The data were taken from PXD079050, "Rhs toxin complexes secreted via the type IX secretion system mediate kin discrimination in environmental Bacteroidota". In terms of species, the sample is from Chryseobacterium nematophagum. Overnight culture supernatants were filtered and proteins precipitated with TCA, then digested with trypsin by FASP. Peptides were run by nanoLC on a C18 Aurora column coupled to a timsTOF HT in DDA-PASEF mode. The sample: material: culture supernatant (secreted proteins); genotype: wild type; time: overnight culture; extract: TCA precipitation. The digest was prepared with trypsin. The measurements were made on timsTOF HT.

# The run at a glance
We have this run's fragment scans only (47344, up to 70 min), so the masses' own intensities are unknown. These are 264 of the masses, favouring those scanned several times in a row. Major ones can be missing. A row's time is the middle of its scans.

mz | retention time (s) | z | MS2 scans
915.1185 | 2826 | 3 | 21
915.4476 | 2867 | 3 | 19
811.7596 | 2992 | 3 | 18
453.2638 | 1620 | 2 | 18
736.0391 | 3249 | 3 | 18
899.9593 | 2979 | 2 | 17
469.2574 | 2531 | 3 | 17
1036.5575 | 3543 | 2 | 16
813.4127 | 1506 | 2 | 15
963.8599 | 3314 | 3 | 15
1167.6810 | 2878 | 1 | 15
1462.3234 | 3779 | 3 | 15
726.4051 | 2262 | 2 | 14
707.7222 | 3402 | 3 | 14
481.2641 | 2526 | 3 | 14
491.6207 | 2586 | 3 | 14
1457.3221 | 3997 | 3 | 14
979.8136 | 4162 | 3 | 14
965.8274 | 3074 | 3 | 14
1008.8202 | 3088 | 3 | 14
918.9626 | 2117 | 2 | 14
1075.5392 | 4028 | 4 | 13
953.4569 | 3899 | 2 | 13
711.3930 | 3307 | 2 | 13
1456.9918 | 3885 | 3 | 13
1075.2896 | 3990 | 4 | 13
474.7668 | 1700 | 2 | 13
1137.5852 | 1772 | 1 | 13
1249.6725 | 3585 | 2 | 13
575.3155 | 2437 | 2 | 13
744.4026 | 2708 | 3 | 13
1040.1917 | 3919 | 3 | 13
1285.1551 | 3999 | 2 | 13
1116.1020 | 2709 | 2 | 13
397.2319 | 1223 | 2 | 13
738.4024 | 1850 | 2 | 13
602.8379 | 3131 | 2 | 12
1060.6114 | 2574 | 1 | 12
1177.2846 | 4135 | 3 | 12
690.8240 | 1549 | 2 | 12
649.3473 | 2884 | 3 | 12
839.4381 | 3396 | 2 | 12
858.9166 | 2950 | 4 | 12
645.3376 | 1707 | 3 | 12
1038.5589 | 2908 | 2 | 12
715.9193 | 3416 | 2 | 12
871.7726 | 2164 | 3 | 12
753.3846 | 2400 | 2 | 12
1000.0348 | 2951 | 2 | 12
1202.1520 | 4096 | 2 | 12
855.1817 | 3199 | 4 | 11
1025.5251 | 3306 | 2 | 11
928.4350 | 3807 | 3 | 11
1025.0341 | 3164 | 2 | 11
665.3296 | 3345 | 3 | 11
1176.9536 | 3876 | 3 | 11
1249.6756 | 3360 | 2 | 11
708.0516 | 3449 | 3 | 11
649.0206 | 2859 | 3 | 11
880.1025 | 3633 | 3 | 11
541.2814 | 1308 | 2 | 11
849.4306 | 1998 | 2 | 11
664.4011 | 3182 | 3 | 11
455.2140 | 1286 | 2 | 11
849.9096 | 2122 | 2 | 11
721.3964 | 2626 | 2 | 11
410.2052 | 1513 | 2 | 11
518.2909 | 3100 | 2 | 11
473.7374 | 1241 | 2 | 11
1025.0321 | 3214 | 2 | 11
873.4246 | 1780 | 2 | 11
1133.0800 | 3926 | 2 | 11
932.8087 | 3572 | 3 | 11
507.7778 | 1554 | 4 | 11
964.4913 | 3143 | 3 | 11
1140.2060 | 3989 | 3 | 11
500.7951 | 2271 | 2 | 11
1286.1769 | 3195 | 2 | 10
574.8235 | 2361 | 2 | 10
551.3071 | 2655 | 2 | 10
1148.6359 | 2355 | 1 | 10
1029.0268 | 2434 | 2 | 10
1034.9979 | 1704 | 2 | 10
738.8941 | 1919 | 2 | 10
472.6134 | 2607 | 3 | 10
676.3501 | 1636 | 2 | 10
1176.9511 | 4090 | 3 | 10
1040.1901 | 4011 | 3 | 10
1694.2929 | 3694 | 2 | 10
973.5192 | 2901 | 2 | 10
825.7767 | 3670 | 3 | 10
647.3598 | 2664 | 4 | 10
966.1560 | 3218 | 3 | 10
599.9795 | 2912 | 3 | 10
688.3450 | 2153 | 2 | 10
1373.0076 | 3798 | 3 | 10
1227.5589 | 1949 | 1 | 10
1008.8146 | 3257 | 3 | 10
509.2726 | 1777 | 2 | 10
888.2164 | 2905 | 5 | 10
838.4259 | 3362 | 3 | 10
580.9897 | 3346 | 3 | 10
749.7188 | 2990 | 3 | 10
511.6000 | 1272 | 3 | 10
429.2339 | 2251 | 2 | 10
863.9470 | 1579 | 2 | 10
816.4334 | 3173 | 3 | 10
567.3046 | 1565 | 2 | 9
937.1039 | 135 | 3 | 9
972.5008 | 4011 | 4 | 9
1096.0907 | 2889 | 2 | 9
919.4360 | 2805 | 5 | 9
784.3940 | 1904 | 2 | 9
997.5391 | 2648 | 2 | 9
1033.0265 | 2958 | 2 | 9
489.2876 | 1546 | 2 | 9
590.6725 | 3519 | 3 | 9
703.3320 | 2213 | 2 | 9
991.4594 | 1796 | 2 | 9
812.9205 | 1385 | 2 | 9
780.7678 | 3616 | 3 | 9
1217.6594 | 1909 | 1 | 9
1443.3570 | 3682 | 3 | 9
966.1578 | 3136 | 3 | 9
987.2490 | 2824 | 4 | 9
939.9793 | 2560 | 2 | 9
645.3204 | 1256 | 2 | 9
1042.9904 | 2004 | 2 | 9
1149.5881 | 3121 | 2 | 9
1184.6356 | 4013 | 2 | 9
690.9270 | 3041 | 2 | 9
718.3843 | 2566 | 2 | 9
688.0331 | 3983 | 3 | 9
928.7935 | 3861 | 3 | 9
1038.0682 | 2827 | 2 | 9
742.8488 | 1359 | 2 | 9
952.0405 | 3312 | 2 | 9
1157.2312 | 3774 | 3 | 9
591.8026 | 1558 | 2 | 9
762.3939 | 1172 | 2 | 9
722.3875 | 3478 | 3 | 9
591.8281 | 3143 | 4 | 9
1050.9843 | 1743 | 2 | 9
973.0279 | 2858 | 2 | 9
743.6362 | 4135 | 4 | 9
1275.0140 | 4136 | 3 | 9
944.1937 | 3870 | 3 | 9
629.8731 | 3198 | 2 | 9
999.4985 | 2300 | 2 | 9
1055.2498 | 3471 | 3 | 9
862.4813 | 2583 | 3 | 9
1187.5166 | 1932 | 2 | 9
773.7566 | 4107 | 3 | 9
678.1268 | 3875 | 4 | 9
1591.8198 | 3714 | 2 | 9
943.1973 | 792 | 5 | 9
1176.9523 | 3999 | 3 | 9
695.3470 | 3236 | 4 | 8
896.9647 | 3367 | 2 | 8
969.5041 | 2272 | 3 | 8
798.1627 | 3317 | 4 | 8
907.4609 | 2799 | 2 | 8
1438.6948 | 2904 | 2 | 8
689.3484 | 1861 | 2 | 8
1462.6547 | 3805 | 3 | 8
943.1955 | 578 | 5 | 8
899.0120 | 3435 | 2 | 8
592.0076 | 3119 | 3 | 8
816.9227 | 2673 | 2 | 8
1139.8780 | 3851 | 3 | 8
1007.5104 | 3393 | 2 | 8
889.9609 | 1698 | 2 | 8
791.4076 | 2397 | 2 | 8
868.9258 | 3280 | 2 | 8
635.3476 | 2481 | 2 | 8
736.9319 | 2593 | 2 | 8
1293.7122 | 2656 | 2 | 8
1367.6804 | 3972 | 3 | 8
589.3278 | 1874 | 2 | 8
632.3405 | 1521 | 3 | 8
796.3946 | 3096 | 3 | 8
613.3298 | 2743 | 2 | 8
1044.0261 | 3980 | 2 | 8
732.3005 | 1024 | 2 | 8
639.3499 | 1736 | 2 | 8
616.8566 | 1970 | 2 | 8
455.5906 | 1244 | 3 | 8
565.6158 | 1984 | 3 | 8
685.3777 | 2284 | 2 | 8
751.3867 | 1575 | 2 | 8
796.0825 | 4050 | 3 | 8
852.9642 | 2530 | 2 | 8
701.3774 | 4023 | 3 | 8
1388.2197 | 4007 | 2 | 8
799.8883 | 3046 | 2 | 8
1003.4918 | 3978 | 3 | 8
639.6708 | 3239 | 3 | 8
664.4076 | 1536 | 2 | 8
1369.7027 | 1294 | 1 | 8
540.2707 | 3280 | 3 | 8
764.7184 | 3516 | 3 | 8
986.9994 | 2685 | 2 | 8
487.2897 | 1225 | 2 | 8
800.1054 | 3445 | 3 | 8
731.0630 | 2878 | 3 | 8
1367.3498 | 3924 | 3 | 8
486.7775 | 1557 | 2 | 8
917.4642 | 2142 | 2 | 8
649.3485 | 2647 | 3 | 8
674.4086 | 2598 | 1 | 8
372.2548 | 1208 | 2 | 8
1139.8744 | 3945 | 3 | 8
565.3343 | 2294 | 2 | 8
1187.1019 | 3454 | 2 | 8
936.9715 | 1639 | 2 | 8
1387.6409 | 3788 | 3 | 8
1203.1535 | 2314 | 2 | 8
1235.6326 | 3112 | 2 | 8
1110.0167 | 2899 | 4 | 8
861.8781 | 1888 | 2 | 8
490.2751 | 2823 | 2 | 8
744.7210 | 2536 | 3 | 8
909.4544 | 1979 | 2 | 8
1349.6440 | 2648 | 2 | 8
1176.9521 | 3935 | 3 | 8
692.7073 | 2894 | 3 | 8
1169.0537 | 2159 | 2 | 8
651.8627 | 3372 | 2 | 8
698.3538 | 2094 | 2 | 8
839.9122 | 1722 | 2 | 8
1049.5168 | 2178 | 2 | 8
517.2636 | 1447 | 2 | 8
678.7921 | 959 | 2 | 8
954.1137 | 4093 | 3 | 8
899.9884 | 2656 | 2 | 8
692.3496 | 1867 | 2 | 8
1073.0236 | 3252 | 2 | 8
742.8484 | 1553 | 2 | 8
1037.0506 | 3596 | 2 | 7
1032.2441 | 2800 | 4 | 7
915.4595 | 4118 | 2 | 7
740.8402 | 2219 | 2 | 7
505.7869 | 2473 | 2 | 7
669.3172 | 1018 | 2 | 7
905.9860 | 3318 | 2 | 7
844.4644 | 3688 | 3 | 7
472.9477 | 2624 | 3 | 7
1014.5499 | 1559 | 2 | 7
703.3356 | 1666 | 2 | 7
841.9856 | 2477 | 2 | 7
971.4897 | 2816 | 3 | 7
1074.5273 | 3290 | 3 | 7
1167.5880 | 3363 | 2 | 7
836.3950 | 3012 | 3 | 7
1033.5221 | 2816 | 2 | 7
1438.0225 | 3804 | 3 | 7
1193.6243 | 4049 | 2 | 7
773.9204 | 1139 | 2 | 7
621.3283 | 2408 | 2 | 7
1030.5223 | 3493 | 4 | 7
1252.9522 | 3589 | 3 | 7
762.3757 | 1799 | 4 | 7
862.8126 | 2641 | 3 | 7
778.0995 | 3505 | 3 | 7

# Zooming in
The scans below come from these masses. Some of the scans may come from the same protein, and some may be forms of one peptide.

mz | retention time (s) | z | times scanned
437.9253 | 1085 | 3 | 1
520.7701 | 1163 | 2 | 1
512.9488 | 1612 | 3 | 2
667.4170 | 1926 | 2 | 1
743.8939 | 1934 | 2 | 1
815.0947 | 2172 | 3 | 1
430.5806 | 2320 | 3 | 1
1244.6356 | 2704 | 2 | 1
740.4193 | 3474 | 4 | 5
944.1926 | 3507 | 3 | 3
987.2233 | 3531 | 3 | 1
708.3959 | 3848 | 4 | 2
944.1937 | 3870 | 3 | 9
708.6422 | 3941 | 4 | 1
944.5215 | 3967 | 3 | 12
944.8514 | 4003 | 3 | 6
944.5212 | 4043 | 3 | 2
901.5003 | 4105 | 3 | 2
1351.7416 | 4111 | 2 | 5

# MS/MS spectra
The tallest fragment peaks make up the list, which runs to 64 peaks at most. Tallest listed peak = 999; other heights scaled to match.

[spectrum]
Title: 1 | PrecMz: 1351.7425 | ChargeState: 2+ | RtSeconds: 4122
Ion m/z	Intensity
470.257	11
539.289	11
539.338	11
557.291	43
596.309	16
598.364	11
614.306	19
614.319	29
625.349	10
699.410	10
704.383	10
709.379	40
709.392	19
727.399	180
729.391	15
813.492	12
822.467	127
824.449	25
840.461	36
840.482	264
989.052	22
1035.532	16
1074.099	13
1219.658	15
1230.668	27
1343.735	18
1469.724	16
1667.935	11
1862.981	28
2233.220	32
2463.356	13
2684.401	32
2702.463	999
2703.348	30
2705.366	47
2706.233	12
Fragment ions:
m/z 704.383: y6
m/z 1035.532: y9
m/z 1219.658: y11
m/z 1862.981: y17
m/z 2233.220: y21
m/z 1230.668: y23++
m/z 470.257: b4
m/z 557.291: b5
m/z 614.319: b6
m/z 727.399: b7
m/z 840.482: b8
m/z 1667.935: b16
m/z 539.289: b5-H2O
m/z 596.309: b6-H2O
m/z 709.392: b7-H2O
m/z 822.467: b8-H2O
m/z 2702.463: precursor
Shortlist:
#1 EINLSGIIPGNYIVAIETTTQTINK (very likely)

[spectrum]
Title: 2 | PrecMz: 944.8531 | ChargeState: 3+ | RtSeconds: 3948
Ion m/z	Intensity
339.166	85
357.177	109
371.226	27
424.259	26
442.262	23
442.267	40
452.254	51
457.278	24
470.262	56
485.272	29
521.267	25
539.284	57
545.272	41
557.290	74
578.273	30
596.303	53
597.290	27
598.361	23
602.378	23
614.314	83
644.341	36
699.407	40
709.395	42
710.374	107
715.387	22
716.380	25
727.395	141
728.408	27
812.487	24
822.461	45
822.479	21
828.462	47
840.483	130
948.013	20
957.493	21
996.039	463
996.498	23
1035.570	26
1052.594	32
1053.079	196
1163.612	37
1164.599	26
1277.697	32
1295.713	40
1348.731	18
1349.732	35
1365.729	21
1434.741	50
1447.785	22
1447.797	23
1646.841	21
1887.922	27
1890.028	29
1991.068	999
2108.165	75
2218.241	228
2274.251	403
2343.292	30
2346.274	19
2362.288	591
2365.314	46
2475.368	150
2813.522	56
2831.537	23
Fragment ions:
m/z 1035.570: y9
m/z 1164.599: y10
m/z 1277.697: y11
m/z 1348.731: y12
m/z 1447.797: y13
m/z 948.013: y17++
m/z 1053.079: y19++
m/z 2218.241: y20
m/z 2362.288: y22
m/z 2475.368: y23
m/z 357.177: b3
m/z 470.262: b4
m/z 557.290: b5
m/z 614.314: b6
m/z 727.395: b7
m/z 840.483: b8
m/z 339.166: b3-H2O
m/z 452.254: b4-H2O
m/z 539.284: b5-H2O
m/z 596.303: b6-H2O
m/z 597.290: b6-NH3
m/z 709.395: b7-H2O
m/z 710.374: b7-NH3
m/z 822.479: b8-H2O
m/z 442.267: a4
m/z 699.407: a7
m/z 812.487: a8
m/z 2831.537: precursor
m/z 371.226: internal-LSGI
m/z 457.278: internal-TINK
m/z 545.272: internal-PGNYI
m/z 644.341: internal-PGNYIV
m/z 1349.732: y12 isotope
Shortlist:
#1 EINLSGIIPGNYIVAIETTTQ[Deamidated]TINKK as its M+1 isotope (very likely)

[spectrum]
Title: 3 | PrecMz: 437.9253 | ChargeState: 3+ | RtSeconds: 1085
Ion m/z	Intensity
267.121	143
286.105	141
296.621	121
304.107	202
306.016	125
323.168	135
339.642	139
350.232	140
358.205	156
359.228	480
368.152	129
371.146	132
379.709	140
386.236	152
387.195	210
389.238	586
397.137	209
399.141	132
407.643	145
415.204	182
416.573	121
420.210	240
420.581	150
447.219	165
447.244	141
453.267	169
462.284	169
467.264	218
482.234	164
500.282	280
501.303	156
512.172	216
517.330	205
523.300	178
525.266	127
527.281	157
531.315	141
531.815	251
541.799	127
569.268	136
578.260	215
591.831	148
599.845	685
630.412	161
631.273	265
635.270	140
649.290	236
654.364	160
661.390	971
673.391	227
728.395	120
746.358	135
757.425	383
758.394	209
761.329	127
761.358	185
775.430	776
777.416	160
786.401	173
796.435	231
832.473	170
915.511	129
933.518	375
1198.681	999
Fragment ions:
m/z 389.238: y3
m/z 517.330: y4
m/z 630.412: y5
m/z 359.228: y6++
m/z 832.473: y7
m/z 933.518: y8
m/z 467.264: y8++
m/z 531.315: y9++
m/z 1198.681: y10
m/z 599.845: y10++
m/z 915.511: y8-H2O
m/z 462.284: b4-H2O
m/z 777.416: b7-H2O
m/z 453.267: b8-H2O++
m/z 482.234: internal-HKTD
Shortlist:
#1 IHKTDSIKLEK (near certain)

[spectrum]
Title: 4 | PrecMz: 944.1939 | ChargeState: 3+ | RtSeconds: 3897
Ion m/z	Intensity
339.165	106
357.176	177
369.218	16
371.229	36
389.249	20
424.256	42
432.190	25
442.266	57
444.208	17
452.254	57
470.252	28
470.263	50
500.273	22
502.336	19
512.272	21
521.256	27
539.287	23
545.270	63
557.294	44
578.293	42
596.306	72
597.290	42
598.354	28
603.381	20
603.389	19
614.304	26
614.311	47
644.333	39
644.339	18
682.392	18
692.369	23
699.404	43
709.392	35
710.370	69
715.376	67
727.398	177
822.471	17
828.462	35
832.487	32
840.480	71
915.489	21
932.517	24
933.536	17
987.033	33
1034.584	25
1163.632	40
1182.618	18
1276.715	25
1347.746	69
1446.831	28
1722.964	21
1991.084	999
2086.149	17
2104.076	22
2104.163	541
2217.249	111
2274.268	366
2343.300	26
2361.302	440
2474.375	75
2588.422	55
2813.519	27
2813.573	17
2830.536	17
Compared with scan 1, the neutral mass is about 128.09 Da heavier. The peaks in common include scan 1's b4, b5, b6, b7 and b8. Shifted by that mass: scan 1's y6 to 832.487 (y7 here), y9 to 1163.632 (y10 here), y11 to 1347.746 (y12 here), y17 to 1991.084 (y18 here), y21 to 2361.302 (y22 here).
Fragment ions:
m/z 389.249: y3
m/z 502.336: y4
m/z 603.381: y5
m/z 832.487: y7
m/z 933.536: y8
m/z 1034.584: y9
m/z 1163.632: y10
m/z 1276.715: y11
m/z 1347.746: y12
m/z 1446.831: y13
m/z 1722.964: y15
m/z 1991.084: y18
m/z 2104.163: y19
m/z 2217.249: y20
m/z 2274.268: y21
m/z 2361.302: y22
m/z 2474.375: y23
m/z 2588.422: y24
m/z 357.176: b3
m/z 470.263: b4
m/z 557.294: b5
m/z 614.311: b6
m/z 727.398: b7
m/z 840.480: b8
m/z 987.033: y18-H2O++
m/z 2086.149: y19-H2O
m/z 2343.300: y22-H2O
m/z 339.165: b3-H2O
m/z 452.254: b4-H2O
m/z 539.287: b5-H2O
m/z 596.306: b6-H2O
m/z 597.290: b6-NH3
m/z 709.392: b7-H2O
m/z 710.370: b7-NH3
m/z 822.471: b8-H2O
m/z 442.266: a4
m/z 699.404: a7
m/z 371.229: internal-LSGI
m/z 432.190: internal-PGNY
m/z 545.270: internal-PGNYI
m/z 644.339: internal-PGNYIV
Shortlist:
#1 EINLSGIIPGNYIVAIETTTQTINKK (near certain)

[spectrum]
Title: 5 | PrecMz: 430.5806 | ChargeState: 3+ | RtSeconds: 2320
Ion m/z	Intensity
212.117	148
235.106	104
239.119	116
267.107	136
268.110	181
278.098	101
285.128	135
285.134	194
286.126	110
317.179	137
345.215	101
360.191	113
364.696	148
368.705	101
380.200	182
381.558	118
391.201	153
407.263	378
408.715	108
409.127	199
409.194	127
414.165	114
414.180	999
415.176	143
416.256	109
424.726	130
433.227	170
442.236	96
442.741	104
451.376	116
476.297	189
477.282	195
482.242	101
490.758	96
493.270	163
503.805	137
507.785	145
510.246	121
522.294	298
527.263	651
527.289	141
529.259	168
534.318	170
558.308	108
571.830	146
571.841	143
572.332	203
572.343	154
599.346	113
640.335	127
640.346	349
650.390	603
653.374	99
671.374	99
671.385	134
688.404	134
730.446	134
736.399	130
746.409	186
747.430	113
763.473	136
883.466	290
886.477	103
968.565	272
Fragment ions:
m/z 407.263: y3
m/z 522.294: y4
m/z 650.390: y5
m/z 763.473: y6
m/z 571.830: y9++
m/z 381.558: y9+++
m/z 285.134: b2
m/z 414.180: b3
m/z 527.263: b4
m/z 640.346: b5
m/z 883.466: b7
m/z 442.236: b7++
m/z 317.179: y5-NH3++
m/z 433.227: b7-H2O++
m/z 391.201: internal-KDF
m/z 442.741: b7++ isotope
m/z 572.332: y9++ isotope
Shortlist:
#1 FHELIKDFLK (near certain)

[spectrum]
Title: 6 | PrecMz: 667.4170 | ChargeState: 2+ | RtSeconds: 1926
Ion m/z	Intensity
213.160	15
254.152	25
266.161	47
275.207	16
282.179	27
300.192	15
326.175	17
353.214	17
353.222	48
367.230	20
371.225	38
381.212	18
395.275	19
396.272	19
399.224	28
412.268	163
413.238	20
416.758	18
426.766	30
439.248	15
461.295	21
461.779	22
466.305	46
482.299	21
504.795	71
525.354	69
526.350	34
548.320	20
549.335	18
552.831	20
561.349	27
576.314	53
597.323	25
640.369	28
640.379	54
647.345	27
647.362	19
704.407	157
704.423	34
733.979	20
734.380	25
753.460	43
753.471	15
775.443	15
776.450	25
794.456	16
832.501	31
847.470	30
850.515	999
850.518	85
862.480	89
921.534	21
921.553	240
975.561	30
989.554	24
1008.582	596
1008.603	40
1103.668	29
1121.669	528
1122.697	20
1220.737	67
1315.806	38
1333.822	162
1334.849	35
Fragment ions:
m/z 275.207: y2
m/z 412.268: y3
m/z 525.354: y4
m/z 640.379: y5
m/z 753.460: y6
m/z 850.515: y7
m/z 921.553: y8
m/z 1008.582: y9
m/z 504.795: y9++
m/z 1121.669: y10
m/z 1220.737: y11
m/z 213.160: b2
m/z 1103.668: y10-H2O
m/z 552.831: y10-NH3++
m/z 466.305: b5-H2O
m/z 1333.822: precursor
m/z 266.161: internal-HK
m/z 300.192: internal-VLS
m/z 576.314: internal-PLN[Deamidated]IH
m/z 704.407: internal-PLN[Deamidated]IHK
Shortlist:
#1 LVLSAPLN[Deamidated]IHKK (near certain)

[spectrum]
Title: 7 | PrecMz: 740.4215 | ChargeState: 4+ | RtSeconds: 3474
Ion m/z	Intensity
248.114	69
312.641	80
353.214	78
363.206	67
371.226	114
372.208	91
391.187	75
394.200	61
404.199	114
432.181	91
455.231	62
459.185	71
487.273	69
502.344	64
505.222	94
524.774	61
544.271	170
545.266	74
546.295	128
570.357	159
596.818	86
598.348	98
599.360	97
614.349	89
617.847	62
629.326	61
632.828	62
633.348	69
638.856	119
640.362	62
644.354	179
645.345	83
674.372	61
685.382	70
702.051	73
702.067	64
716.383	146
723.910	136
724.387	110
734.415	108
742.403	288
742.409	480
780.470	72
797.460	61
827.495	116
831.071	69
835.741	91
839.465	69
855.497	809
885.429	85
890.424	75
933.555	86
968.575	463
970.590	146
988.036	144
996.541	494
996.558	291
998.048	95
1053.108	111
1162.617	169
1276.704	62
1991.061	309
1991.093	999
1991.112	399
Against scan 4, the neutral mass is about 128.10 Da heavier. The peaks in common include that scan's y4, y11 and y18. Moved by the same mass: scan 4's b4 to 598.348 (b5 here), b5 to 685.382 (b6 here), b6 to 742.409 (b7 here), b7 to 855.497 (b8 here), b8 to 968.575 (b9 here).
Fragment ions:
m/z 502.344: y4
m/z 1276.704: y11
m/z 638.856: y11++
m/z 674.372: y12++
m/z 723.910: y13++
m/z 1991.093: y18
m/z 702.067: y19+++
m/z 371.226: b3
m/z 598.348: b5
m/z 685.382: b6
m/z 742.409: b7
m/z 855.497: b8
m/z 968.575: b9
m/z 353.214: b3-H2O
m/z 724.387: b7-H2O
m/z 797.460: b15-H2O++
m/z 570.357: a5
m/z 827.495: a8
Shortlist:
#1 KEINLSGIIPGNYIVAIETTTQTINKK (very likely)

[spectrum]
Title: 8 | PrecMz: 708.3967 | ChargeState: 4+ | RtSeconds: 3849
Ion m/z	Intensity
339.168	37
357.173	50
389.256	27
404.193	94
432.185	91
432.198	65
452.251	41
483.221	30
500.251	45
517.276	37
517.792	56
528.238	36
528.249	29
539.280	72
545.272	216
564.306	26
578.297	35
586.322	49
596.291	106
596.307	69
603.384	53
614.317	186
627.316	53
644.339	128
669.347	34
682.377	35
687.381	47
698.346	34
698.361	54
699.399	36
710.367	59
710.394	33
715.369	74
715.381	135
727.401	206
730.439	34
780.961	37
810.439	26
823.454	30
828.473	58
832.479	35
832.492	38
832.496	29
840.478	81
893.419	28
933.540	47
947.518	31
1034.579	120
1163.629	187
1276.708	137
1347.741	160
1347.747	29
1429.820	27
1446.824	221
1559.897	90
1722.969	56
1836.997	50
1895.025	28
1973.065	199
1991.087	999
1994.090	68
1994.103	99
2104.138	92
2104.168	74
Same neutral mass as scan 4, in a different charge state. Shared peaks include that scan's y9, y10, y11, y12, y13, y15, y18 and y19.
Fragment ions:
m/z 389.256: y3
m/z 603.384: y5
m/z 832.492: y7
m/z 933.540: y8
m/z 1034.579: y9
m/z 517.792: y9++
m/z 1163.629: y10
m/z 1276.708: y11
m/z 1347.747: y12
m/z 1446.824: y13
m/z 1559.897: y14
m/z 1722.969: y15
m/z 1836.997: y16
m/z 947.518: y17++
m/z 1991.087: y18
m/z 2104.168: y19
m/z 357.173: b3
m/z 614.317: b6
m/z 727.401: b7
m/z 840.478: b8
m/z 1973.065: y18-H2O
m/z 339.168: b3-H2O
m/z 452.251: b4-H2O
m/z 539.280: b5-H2O
m/z 596.307: b6-H2O
m/z 710.367: b7-NH3
m/z 823.454: b8-NH3
m/z 586.322: a6
m/z 432.185: internal-PGNY
m/z 545.272: internal-PGNYI
m/z 644.339: internal-PGNYIV
Shortlist:
#1 EINLSGIIPGNYIVAIETTTQTINKK (near certain)

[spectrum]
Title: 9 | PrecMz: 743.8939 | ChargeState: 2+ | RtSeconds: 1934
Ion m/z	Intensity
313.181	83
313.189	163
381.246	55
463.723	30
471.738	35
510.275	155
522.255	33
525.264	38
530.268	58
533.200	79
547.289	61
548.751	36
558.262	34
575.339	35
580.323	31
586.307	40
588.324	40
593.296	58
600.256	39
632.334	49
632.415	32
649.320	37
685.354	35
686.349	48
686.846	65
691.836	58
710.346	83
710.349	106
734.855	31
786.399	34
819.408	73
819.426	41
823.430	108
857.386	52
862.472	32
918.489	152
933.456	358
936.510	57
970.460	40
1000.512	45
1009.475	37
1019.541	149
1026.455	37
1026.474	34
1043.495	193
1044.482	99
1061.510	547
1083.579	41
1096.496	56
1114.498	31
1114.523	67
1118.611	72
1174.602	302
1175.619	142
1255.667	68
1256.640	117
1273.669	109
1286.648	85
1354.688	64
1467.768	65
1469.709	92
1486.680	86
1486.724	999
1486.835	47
Fragment ions:
m/z 575.339: y5
m/z 819.408: y7
m/z 933.456: y8
m/z 1061.510: y9
m/z 1174.602: y10
m/z 1273.669: y11
m/z 313.189: b3
m/z 1043.495: y9-H2O
m/z 1044.482: y9-NH3
m/z 522.255: y9-H2O++
m/z 1255.667: y11-H2O
m/z 1256.640: y11-NH3
m/z 685.354: y12-H2O++
Shortlist:
#1 VNVIQNDEIESVK (near certain)

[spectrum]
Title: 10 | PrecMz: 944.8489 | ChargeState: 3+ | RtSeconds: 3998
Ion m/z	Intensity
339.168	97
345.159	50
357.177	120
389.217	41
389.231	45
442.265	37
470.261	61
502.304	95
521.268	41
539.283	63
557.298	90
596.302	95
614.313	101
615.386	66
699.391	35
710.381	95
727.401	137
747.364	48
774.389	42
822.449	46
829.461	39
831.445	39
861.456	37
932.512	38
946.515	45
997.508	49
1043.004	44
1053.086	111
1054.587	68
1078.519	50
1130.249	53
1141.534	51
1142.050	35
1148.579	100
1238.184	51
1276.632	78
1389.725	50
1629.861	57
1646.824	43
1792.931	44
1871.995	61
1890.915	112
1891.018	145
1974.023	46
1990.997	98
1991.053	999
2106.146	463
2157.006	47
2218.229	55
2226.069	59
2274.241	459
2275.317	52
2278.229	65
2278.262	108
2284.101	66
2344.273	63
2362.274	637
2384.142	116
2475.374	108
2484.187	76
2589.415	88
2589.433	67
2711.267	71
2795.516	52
Fragment ions:
m/z 1053.086: y19++
m/z 2218.229: y20
m/z 2362.274: y22
m/z 2475.374: y23
m/z 1238.184: y23++
m/z 2589.415: y24
m/z 357.177: b3
m/z 470.261: b4
m/z 557.298: b5
m/z 614.313: b6
m/z 727.401: b7
m/z 2344.273: y22-H2O
m/z 339.168: b3-H2O
m/z 539.283: b5-H2O
m/z 596.302: b6-H2O
m/z 710.381: b7-NH3
m/z 442.265: a4
Shortlist:
#1 EINLSGIIPGNYIVAIETTTQTIN[Deamidated]KK as its M+1 isotope (toss-up)
#2 EINLSGIIPGNYIVAIETTTQ[Deamidated]TINKK as its M+1 isotope (long shot)

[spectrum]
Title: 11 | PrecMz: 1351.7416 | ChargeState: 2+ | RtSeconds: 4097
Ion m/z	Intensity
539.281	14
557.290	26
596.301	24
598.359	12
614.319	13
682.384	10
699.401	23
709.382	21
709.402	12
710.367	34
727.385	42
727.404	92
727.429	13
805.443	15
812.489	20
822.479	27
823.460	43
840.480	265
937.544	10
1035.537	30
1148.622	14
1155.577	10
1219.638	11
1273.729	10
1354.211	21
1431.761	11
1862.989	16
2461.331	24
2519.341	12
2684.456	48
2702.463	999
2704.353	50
Same precursor as scan 1 and at about the same time. Recurring here: that scan's b5, b6, b7, b8, y9, y11 and y17.
Fragment ions:
m/z 805.443: y7
m/z 1035.537: y9
m/z 1148.622: y10
m/z 1219.638: y11
m/z 1862.989: y17
m/z 557.290: b5
m/z 614.319: b6
m/z 727.404: b7
m/z 840.480: b8
m/z 937.544: b9
m/z 539.281: b5-H2O
m/z 596.301: b6-H2O
m/z 709.382: b7-H2O
m/z 710.367: b7-NH3
m/z 822.479: b8-H2O
m/z 823.460: b8-NH3
m/z 699.401: a7
m/z 812.489: a8
m/z 2702.463: precursor
Shortlist:
#1 EINLSGIIPGNYIVAIETTTQTINK (very likely)

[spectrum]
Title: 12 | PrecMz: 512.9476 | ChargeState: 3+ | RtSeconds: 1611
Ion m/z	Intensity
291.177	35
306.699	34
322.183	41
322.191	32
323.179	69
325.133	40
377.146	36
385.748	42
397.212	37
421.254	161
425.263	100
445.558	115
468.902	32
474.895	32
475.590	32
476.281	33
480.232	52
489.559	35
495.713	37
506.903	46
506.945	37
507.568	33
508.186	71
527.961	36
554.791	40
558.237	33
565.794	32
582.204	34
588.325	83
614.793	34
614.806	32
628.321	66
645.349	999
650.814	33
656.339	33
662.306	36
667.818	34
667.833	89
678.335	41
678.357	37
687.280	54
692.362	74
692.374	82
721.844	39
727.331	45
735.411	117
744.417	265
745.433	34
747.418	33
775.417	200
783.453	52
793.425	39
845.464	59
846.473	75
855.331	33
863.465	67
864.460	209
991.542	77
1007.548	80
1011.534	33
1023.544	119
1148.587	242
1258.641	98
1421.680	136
Fragment ions:
m/z 425.263: y3
m/z 588.325: y4
m/z 645.349: y5
m/z 323.179: y5++
m/z 744.417: y6
m/z 845.464: y7
m/z 692.374: b6
m/z 793.425: b7
m/z 397.212: b7++
m/z 628.321: y5-NH3
m/z 775.417: b7-H2O
m/z 506.945: precursor-H2O+++
Shortlist:
#1 ILHAEQTVGYIHR (very likely)

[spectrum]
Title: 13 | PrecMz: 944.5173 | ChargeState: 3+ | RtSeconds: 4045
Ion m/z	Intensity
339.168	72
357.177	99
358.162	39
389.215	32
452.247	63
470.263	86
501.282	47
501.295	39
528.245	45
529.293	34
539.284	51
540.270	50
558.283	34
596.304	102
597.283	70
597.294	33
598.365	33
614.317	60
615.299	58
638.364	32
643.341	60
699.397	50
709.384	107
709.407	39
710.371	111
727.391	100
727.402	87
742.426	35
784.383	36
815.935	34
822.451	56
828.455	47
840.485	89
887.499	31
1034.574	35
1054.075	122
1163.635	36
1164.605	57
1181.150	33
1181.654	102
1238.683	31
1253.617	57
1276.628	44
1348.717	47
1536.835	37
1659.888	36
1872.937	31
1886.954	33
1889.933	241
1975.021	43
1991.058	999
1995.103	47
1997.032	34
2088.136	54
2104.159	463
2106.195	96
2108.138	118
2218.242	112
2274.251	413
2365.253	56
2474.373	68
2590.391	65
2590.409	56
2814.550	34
Fragment ions:
m/z 1034.574: y9
m/z 1163.635: y10
m/z 1991.058: y18
m/z 2104.159: y19
m/z 2274.251: y21
m/z 1181.150: y22++
m/z 2474.373: y23
m/z 357.177: b3
m/z 470.263: b4
m/z 614.317: b6
m/z 727.402: b7
m/z 840.485: b8
m/z 339.168: b3-H2O
m/z 452.247: b4-H2O
m/z 539.284: b5-H2O
m/z 540.270: b5-NH3
m/z 596.304: b6-H2O
m/z 597.283: b6-NH3
m/z 709.384: b7-H2O
m/z 710.371: b7-NH3
m/z 1536.835: b15-H2O
m/z 1181.654: y22++ isotope
Shortlist:
#1 EINLSGIIPGNYIVAIETTTQTINKK as its M+1 isotope (toss-up)
#2 EINLSGIIPGNYIVAIETTTQ[Deamidated]TINKK (long shot)
#3 EINLSGIIPGNYIVAIETTTQTIN[Deamidated]KK (long shot)

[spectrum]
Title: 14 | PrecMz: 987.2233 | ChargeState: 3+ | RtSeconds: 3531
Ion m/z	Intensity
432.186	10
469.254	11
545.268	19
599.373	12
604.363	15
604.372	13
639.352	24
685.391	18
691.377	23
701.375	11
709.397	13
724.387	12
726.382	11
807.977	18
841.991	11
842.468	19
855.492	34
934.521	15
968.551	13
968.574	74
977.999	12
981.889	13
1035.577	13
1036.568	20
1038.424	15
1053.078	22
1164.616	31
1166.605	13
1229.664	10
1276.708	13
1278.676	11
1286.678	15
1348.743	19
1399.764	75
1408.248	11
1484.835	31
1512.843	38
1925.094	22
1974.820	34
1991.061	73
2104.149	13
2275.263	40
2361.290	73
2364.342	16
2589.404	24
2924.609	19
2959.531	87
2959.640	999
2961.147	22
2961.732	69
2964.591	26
Relative to scan 7, the neutral mass is about 0.99 Da heavier. Shared peaks include scan 7's b6, b8 and b9. Shifted by that mass, divided by the ion's charge: scan 7's y11++ to 639.352.
Fragment ions:
m/z 604.363: y5
m/z 934.521: y8
m/z 1035.577: y9
m/z 1164.616: y10
m/z 639.352: y11++
m/z 1348.743: y12
m/z 1053.078: y19++
m/z 2275.263: y21
m/z 2589.404: y24
m/z 685.391: b6
m/z 855.492: b8
m/z 968.574: b9
m/z 1399.764: b13
m/z 1512.843: b14
m/z 841.991: b16++
m/z 1925.094: b18
m/z 1229.664: y23-NH3++
m/z 1286.678: y24-NH3++
m/z 724.387: b7-H2O
m/z 691.377: b13-H2O++
m/z 1276.708: b24-H2O++
m/z 2959.640: precursor
m/z 432.186: internal-PGNY
Shortlist:
#1 KEINLSGIIPGNYIVAIETTTQTIN[Deamidated]KK (likely)
#2 KEINLSGIIPGNYIVAIETTTQ[Deamidated]TINKK (long shot)
The fragments leave the site open.

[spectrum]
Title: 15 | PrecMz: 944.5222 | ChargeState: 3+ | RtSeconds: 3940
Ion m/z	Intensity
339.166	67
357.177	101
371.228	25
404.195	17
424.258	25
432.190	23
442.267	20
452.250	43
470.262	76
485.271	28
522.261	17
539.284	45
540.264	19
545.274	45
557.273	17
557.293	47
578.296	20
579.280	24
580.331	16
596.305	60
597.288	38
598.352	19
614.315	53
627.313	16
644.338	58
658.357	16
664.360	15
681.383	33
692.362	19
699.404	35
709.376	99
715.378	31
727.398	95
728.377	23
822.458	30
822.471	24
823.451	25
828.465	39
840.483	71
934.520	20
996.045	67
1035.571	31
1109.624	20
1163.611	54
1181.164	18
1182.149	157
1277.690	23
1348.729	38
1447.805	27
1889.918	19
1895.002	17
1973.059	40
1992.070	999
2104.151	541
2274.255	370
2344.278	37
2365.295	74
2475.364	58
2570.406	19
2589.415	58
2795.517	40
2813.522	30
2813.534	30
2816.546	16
Compared with scan 4, the neutral mass is about 0.98 Da heavier. The peaks in common include that scan's b3, b4, b5, b6, b7 and b8. Shifted by that mass: scan 4's y8 to 934.520, y9 to 1035.571, y11 to 1277.690, y12 to 1348.729, y13 to 1447.805.
Fragment ions:
m/z 934.520: y8
m/z 1035.571: y9
m/z 1277.690: y11
m/z 1348.729: y12
m/z 1447.805: y13
m/z 1895.002: y17
m/z 1992.070: y18
m/z 1109.624: y20++
m/z 2475.364: y23
m/z 2589.415: y24
m/z 357.177: b3
m/z 470.262: b4
m/z 557.293: b5
m/z 614.315: b6
m/z 727.398: b7
m/z 840.483: b8
m/z 2344.278: y22-H2O
m/z 339.166: b3-H2O
m/z 452.250: b4-H2O
m/z 539.284: b5-H2O
m/z 540.264: b5-NH3
m/z 596.305: b6-H2O
m/z 597.288: b6-NH3
m/z 822.471: b8-H2O
m/z 823.451: b8-NH3
m/z 442.267: a4
m/z 699.404: a7
m/z 371.228: internal-LSGI
m/z 432.190: internal-PGNY
m/z 545.274: internal-PGNYI
m/z 644.338: internal-PGNYIV
Shortlist:
#1 EINLSGIIPGNYIVAIETTTQ[Deamidated]TINKK (toss-up)
#2 EINLSGIIPGNYIVAIETTTQTIN[Deamidated]KK (toss-up)
The fragments leave the site open.

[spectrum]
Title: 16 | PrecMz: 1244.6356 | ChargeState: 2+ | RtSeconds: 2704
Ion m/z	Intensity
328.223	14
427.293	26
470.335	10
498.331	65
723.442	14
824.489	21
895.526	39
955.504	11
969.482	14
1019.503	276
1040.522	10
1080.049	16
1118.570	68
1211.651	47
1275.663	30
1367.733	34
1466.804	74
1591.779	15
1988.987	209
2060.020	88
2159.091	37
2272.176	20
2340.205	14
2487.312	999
Fragment ions:
m/z 2060.020: y19
m/z 2159.091: y20
m/z 1080.049: y20++
m/z 2272.176: y21
m/z 2340.205: b22
Shortlist:
#1 TLIVTSSEGVGYQYVSDQELGIK as its M+2 isotope (toss-up)

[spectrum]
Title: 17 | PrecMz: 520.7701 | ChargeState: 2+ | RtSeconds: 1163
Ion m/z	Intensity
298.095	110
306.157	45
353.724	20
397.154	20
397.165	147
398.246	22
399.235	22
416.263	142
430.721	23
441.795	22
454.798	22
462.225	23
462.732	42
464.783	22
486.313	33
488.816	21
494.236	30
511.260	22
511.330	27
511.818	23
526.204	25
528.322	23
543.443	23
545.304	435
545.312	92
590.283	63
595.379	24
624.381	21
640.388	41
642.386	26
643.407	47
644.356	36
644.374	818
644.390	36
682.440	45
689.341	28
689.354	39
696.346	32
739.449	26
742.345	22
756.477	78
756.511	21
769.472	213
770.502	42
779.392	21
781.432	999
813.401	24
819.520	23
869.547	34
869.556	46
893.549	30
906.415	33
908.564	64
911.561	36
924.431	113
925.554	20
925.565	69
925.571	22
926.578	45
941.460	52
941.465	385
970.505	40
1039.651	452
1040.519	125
Fragment ions:
m/z 416.263: y4
m/z 545.304: y5
m/z 644.374: y6
m/z 781.432: y7
m/z 941.465: y8
m/z 397.165: b3
m/z 399.235: y4-NH3
m/z 924.431: y8-NH3
m/z 298.095: internal-C[Carbamidomethyl]H
Shortlist:
#1 VC[Carbamidomethyl]HVEAGLR (near certain)

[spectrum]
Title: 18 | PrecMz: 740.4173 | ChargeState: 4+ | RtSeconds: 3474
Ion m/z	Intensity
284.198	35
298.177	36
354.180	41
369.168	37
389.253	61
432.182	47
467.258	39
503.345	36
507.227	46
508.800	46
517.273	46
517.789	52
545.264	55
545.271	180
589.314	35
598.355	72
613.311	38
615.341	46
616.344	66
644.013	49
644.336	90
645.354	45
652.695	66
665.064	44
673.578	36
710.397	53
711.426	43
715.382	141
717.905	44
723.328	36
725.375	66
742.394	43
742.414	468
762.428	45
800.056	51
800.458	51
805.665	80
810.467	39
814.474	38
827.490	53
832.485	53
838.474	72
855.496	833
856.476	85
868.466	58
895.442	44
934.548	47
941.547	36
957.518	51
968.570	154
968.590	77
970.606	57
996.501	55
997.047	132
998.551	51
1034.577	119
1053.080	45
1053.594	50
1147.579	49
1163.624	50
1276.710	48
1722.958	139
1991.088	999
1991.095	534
The same precursor as scan 7 and at about the same time. The peaks in common include that scan's b5, b7, b8, b9, y11 and y18.
Fragment ions:
m/z 389.253: y3
m/z 832.485: y7
m/z 1034.577: y9
m/z 517.789: y9++
m/z 1163.624: y10
m/z 1276.710: y11
m/z 1722.958: y15
m/z 1991.088: y18
m/z 598.355: b5
m/z 742.414: b7
m/z 855.496: b8
m/z 968.570: b9
m/z 814.474: y7-H2O
m/z 508.800: y9-H2O++
m/z 467.258: b4-H2O
m/z 725.375: b7-NH3
m/z 838.474: b8-NH3
m/z 284.198: internal-GII
m/z 545.271: internal-PGNYI
m/z 644.336: internal-PGNYIV
Shortlist:
#1 KEINLSGIIPGNYIVAIETTTQTINKK (very likely)

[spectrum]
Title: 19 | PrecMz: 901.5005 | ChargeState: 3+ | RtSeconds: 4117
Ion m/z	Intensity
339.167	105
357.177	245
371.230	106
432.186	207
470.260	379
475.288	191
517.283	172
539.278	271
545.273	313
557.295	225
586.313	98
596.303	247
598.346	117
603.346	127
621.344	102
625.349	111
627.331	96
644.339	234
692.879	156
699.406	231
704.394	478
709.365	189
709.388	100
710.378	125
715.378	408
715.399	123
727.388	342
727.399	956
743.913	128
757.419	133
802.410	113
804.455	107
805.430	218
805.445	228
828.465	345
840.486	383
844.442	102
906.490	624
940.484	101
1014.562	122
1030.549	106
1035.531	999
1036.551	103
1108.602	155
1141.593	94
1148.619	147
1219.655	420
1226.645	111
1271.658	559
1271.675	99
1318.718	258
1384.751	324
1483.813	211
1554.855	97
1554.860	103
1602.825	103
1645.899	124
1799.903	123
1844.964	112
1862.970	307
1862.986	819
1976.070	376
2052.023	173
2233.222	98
The same neutral mass as scan 1, in a different charge state and at about the same time. Shared peaks include scan 1's b5, b7, b8, y6, y9, y11, y17 and y21.
Fragment ions:
m/z 475.288: y4
m/z 603.346: y5
m/z 704.394: y6
m/z 805.445: y7
m/z 906.490: y8
m/z 1035.531: y9
m/z 1148.619: y10
m/z 1219.655: y11
m/z 1318.718: y12
m/z 1862.986: y17
m/z 1976.070: y18
m/z 2233.222: y21
m/z 357.177: b3
m/z 470.260: b4
m/z 557.295: b5
m/z 727.399: b7
m/z 840.486: b8
m/z 1108.602: b11
m/z 1271.658: b12
m/z 1384.751: b13
m/z 1483.813: b14
m/z 1554.855: b15
m/z 586.313: y5-NH3
m/z 1844.964: y17-H2O
m/z 339.167: b3-H2O
m/z 539.278: b5-H2O
m/z 596.303: b6-H2O
m/z 709.388: b7-H2O
m/z 710.378: b7-NH3
m/z 699.406: a7
m/z 371.230: internal-LSGI
m/z 432.186: internal-PGNY
m/z 545.273: internal-PGNYI
m/z 644.339: internal-PGNYIV
Shortlist:
#1 EINLSGIIPGNYIVAIETTTQTINK (near certain)

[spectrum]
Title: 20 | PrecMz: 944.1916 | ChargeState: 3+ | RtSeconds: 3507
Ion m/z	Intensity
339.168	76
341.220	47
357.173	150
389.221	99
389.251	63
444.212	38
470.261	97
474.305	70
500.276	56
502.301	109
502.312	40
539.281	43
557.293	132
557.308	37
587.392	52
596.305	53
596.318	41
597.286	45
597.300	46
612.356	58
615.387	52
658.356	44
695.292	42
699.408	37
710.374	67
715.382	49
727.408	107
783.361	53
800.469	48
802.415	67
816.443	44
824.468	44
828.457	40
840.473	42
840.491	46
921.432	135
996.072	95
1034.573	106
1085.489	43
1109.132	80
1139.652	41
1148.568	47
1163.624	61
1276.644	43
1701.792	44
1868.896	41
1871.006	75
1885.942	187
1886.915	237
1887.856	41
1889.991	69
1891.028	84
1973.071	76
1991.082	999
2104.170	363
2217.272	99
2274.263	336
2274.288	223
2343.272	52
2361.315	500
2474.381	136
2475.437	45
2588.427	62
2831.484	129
Same neutral mass as scan 8, at another charge, but 6 min earlier. Shared peaks include that scan's b3, b7, b8, y3, y9, y10, y18 and y19.
Fragment ions:
m/z 389.251: y3
m/z 1034.573: y9
m/z 1163.624: y10
m/z 1991.082: y18
m/z 2104.170: y19
m/z 2217.272: y20
m/z 1109.132: y20++
m/z 2274.263: y21
m/z 2361.315: y22
m/z 2474.381: y23
m/z 2588.427: y24
m/z 357.173: b3
m/z 470.261: b4
m/z 557.293: b5
m/z 727.408: b7
m/z 840.491: b8
m/z 1973.071: y18-H2O
m/z 2343.272: y22-H2O
m/z 339.168: b3-H2O
m/z 539.281: b5-H2O
m/z 596.305: b6-H2O
m/z 597.286: b6-NH3
m/z 710.374: b7-NH3
m/z 699.408: a7
m/z 341.220: internal-INL
Shortlist:
#1 EINLSGIIPGNYIVAIETTTQTINKK (very likely)

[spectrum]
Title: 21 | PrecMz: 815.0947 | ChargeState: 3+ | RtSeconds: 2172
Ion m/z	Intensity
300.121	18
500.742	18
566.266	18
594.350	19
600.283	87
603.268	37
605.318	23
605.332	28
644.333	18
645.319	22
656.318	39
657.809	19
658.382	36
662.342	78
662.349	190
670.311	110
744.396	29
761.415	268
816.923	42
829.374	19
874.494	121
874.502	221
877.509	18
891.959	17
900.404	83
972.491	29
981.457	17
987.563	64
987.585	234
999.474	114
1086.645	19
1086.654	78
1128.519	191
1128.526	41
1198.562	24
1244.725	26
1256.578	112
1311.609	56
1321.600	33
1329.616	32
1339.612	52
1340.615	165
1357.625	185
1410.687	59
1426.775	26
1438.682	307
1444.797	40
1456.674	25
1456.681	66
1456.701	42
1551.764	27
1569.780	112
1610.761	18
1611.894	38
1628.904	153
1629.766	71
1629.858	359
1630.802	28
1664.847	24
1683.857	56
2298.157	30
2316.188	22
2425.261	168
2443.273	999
Fragment ions:
m/z 605.332: y5
m/z 662.349: y6
m/z 761.415: y7
m/z 874.502: y8
m/z 987.585: y9
m/z 1086.654: y10
m/z 594.350: y11++
m/z 1244.725: y12
m/z 658.382: y13++
m/z 1444.797: y14
m/z 603.268: b5
m/z 829.374: b7
m/z 900.404: b8
m/z 999.474: b9
m/z 1128.519: b10
m/z 600.283: b11++
m/z 1256.578: b12
m/z 1357.625: b13
m/z 1456.701: b14
m/z 1569.780: b15
m/z 644.333: y6-H2O
m/z 645.319: y6-NH3
m/z 744.396: y7-NH3
m/z 1426.775: y14-H2O
m/z 300.121: b3-H2O
m/z 981.457: b9-H2O
m/z 1339.612: b13-H2O
m/z 1340.615: b13-NH3
m/z 670.311: b13-H2O++
m/z 1438.682: b14-H2O
m/z 1551.764: b15-H2O
m/z 1664.847: b16-H2O
m/z 2443.273: precursor
Shortlist:
#1 DTTERPEAVEAGTVILVGTDKNK (near certain)

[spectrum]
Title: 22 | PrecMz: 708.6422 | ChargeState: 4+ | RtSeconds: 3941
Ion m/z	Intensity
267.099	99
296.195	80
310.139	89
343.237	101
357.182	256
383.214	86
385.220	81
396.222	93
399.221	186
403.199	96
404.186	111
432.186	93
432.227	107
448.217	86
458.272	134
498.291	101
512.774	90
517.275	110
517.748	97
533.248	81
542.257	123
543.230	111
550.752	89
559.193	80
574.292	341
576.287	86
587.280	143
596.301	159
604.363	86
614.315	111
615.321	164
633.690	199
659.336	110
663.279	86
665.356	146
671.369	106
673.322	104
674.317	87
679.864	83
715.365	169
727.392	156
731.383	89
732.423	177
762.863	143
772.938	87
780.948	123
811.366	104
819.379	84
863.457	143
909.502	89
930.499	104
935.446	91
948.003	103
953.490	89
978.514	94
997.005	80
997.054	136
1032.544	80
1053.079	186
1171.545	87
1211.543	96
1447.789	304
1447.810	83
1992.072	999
Compared with scan 4, this peptide measures about 0.98 Da heavier. The peaks in common include scan 4's b3, b6 and b7. Moved by the same mass: that scan's y5 to 604.363, y13 to 1447.810, y18 to 1992.072.
Fragment ions:
m/z 604.363: y5
m/z 732.423: y6
m/z 1447.810: y13
m/z 780.948: y14++
m/z 948.003: y17++
m/z 1992.072: y18
m/z 1053.079: y19++
m/z 357.182: b3
m/z 614.315: b6
m/z 727.392: b7
m/z 574.292: y10-NH3++
m/z 596.301: b6-H2O
m/z 432.186: internal-PGNY
m/z 448.217: internal-GNYI
Shortlist:
#1 EINLSGIIPGNYIVAIETTTQTIN[Deamidated]KK (likely)
#2 EINLSGIIPGNYIVAIETTTQ[Deamidated]TINKK (long shot)
The fragments leave the site open.

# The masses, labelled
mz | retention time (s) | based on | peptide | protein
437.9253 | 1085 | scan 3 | IHKTDSIKLEK | Uncharacterized protein (A0A3M7LCL7)
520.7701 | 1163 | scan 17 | VC[Carbamidomethyl]HVEAGLR | UDP-N-acetylglucosamine 2-epimerase (non-hydrolyzing) (A0A3M7LBQ0)
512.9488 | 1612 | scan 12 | ILHAEQTVGYIHR | nuoD
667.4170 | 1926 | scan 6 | LVLSAPLN[Deamidated]IHKK | T9SS C-terminal target domain-containing protein (A0A3M7L7F5)
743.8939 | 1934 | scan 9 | VNVIQNDEIESVK | UDP-N-acetylglucosamine 2-epimerase (non-hydrolyzing) (A0A3M7LBQ0)
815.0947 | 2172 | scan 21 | DTTERPEAVEAGTVILVGTDKNK | UDP-N-acetylglucosamine 2-epimerase (non-hydrolyzing) (A0A3M7LBQ0)
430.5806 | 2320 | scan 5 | FHELIKDFLK | nuoD
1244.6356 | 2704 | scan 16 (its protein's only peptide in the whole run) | TLIVTSSEGVGYQYVSDQELGIK as its M+2 isotope (uncertain) | Amino acid adenylation domain-containing protein (A0A3M7TJ07), if the peptide is right (rests on one peptide)
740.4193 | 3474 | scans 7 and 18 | KEINLSGIIPGNYIVAIETTTQTINKK | T9SS C-terminal target domain-containing protein (A0A3M7L7F5)
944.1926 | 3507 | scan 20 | EINLSGIIPGNYIVAIETTTQTINKK | T9SS C-terminal target domain-containing protein (A0A3M7L7F5)
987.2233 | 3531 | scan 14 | KEINLSGIIPGNYIVAIETTTQTIN[Deamidated]KK (site uncertain) | T9SS C-terminal target domain-containing protein (A0A3M7L7F5)
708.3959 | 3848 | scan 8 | EINLSGIIPGNYIVAIETTTQTINKK | T9SS C-terminal target domain-containing protein (A0A3M7L7F5)
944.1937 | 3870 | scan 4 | EINLSGIIPGNYIVAIETTTQTINKK | T9SS C-terminal target domain-containing protein (A0A3M7L7F5)
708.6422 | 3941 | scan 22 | EINLSGIIPGNYIVAIETTTQTIN[Deamidated]KK (site uncertain) | T9SS C-terminal target domain-containing protein (A0A3M7L7F5)
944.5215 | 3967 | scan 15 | EINLSGIIPGNYIVAIETTTQ[Deamidated]TINKK (site uncertain) | T9SS C-terminal target domain-containing protein (A0A3M7L7F5)
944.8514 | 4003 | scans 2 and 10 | EINLSGIIPGNYIVAIETTTQ[Deamidated]TINKK as its M+1 isotope | T9SS C-terminal target domain-containing protein (A0A3M7L7F5)
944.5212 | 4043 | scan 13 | EINLSGIIPGNYIVAIETTTQTINKK as its M+1 isotope (uncertain) | T9SS C-terminal target domain-containing protein (A0A3M7L7F5), if the peptide is right
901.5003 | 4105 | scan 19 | EINLSGIIPGNYIVAIETTTQTINK | T9SS C-terminal target domain-containing protein (A0A3M7L7F5)
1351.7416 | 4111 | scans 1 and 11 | EINLSGIIPGNYIVAIETTTQTINK | T9SS C-terminal target domain-containing protein (A0A3M7L7F5)

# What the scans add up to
- Scans 1, 2, 4, 6, 7, 8, 11, 14, 15, 18, 19, 20 and 22: 4 peptides of T9SS C-terminal target domain-containing protein (D1632_17690, A0A3M7L7F5). These scans cover residues 234-271 of its 275 residues. Scans 10 and 13 may belong here too.
- Scans 5 and 12: 2 peptides of NADH-quinone oxidoreductase subunit D (nuoD, A0A3M7LFQ2). These scans cover residues 50-62 and 184-193 of its 407 residues.
- Scans 9, 17 and 21: 3 peptides of UDP-N-acetylglucosamine 2-epimerase (non-hydrolyzing) (D1632_06575, A0A3M7LBQ0). These scans cover residues 114-122, 185-197 and 308-330 of its 372 residues.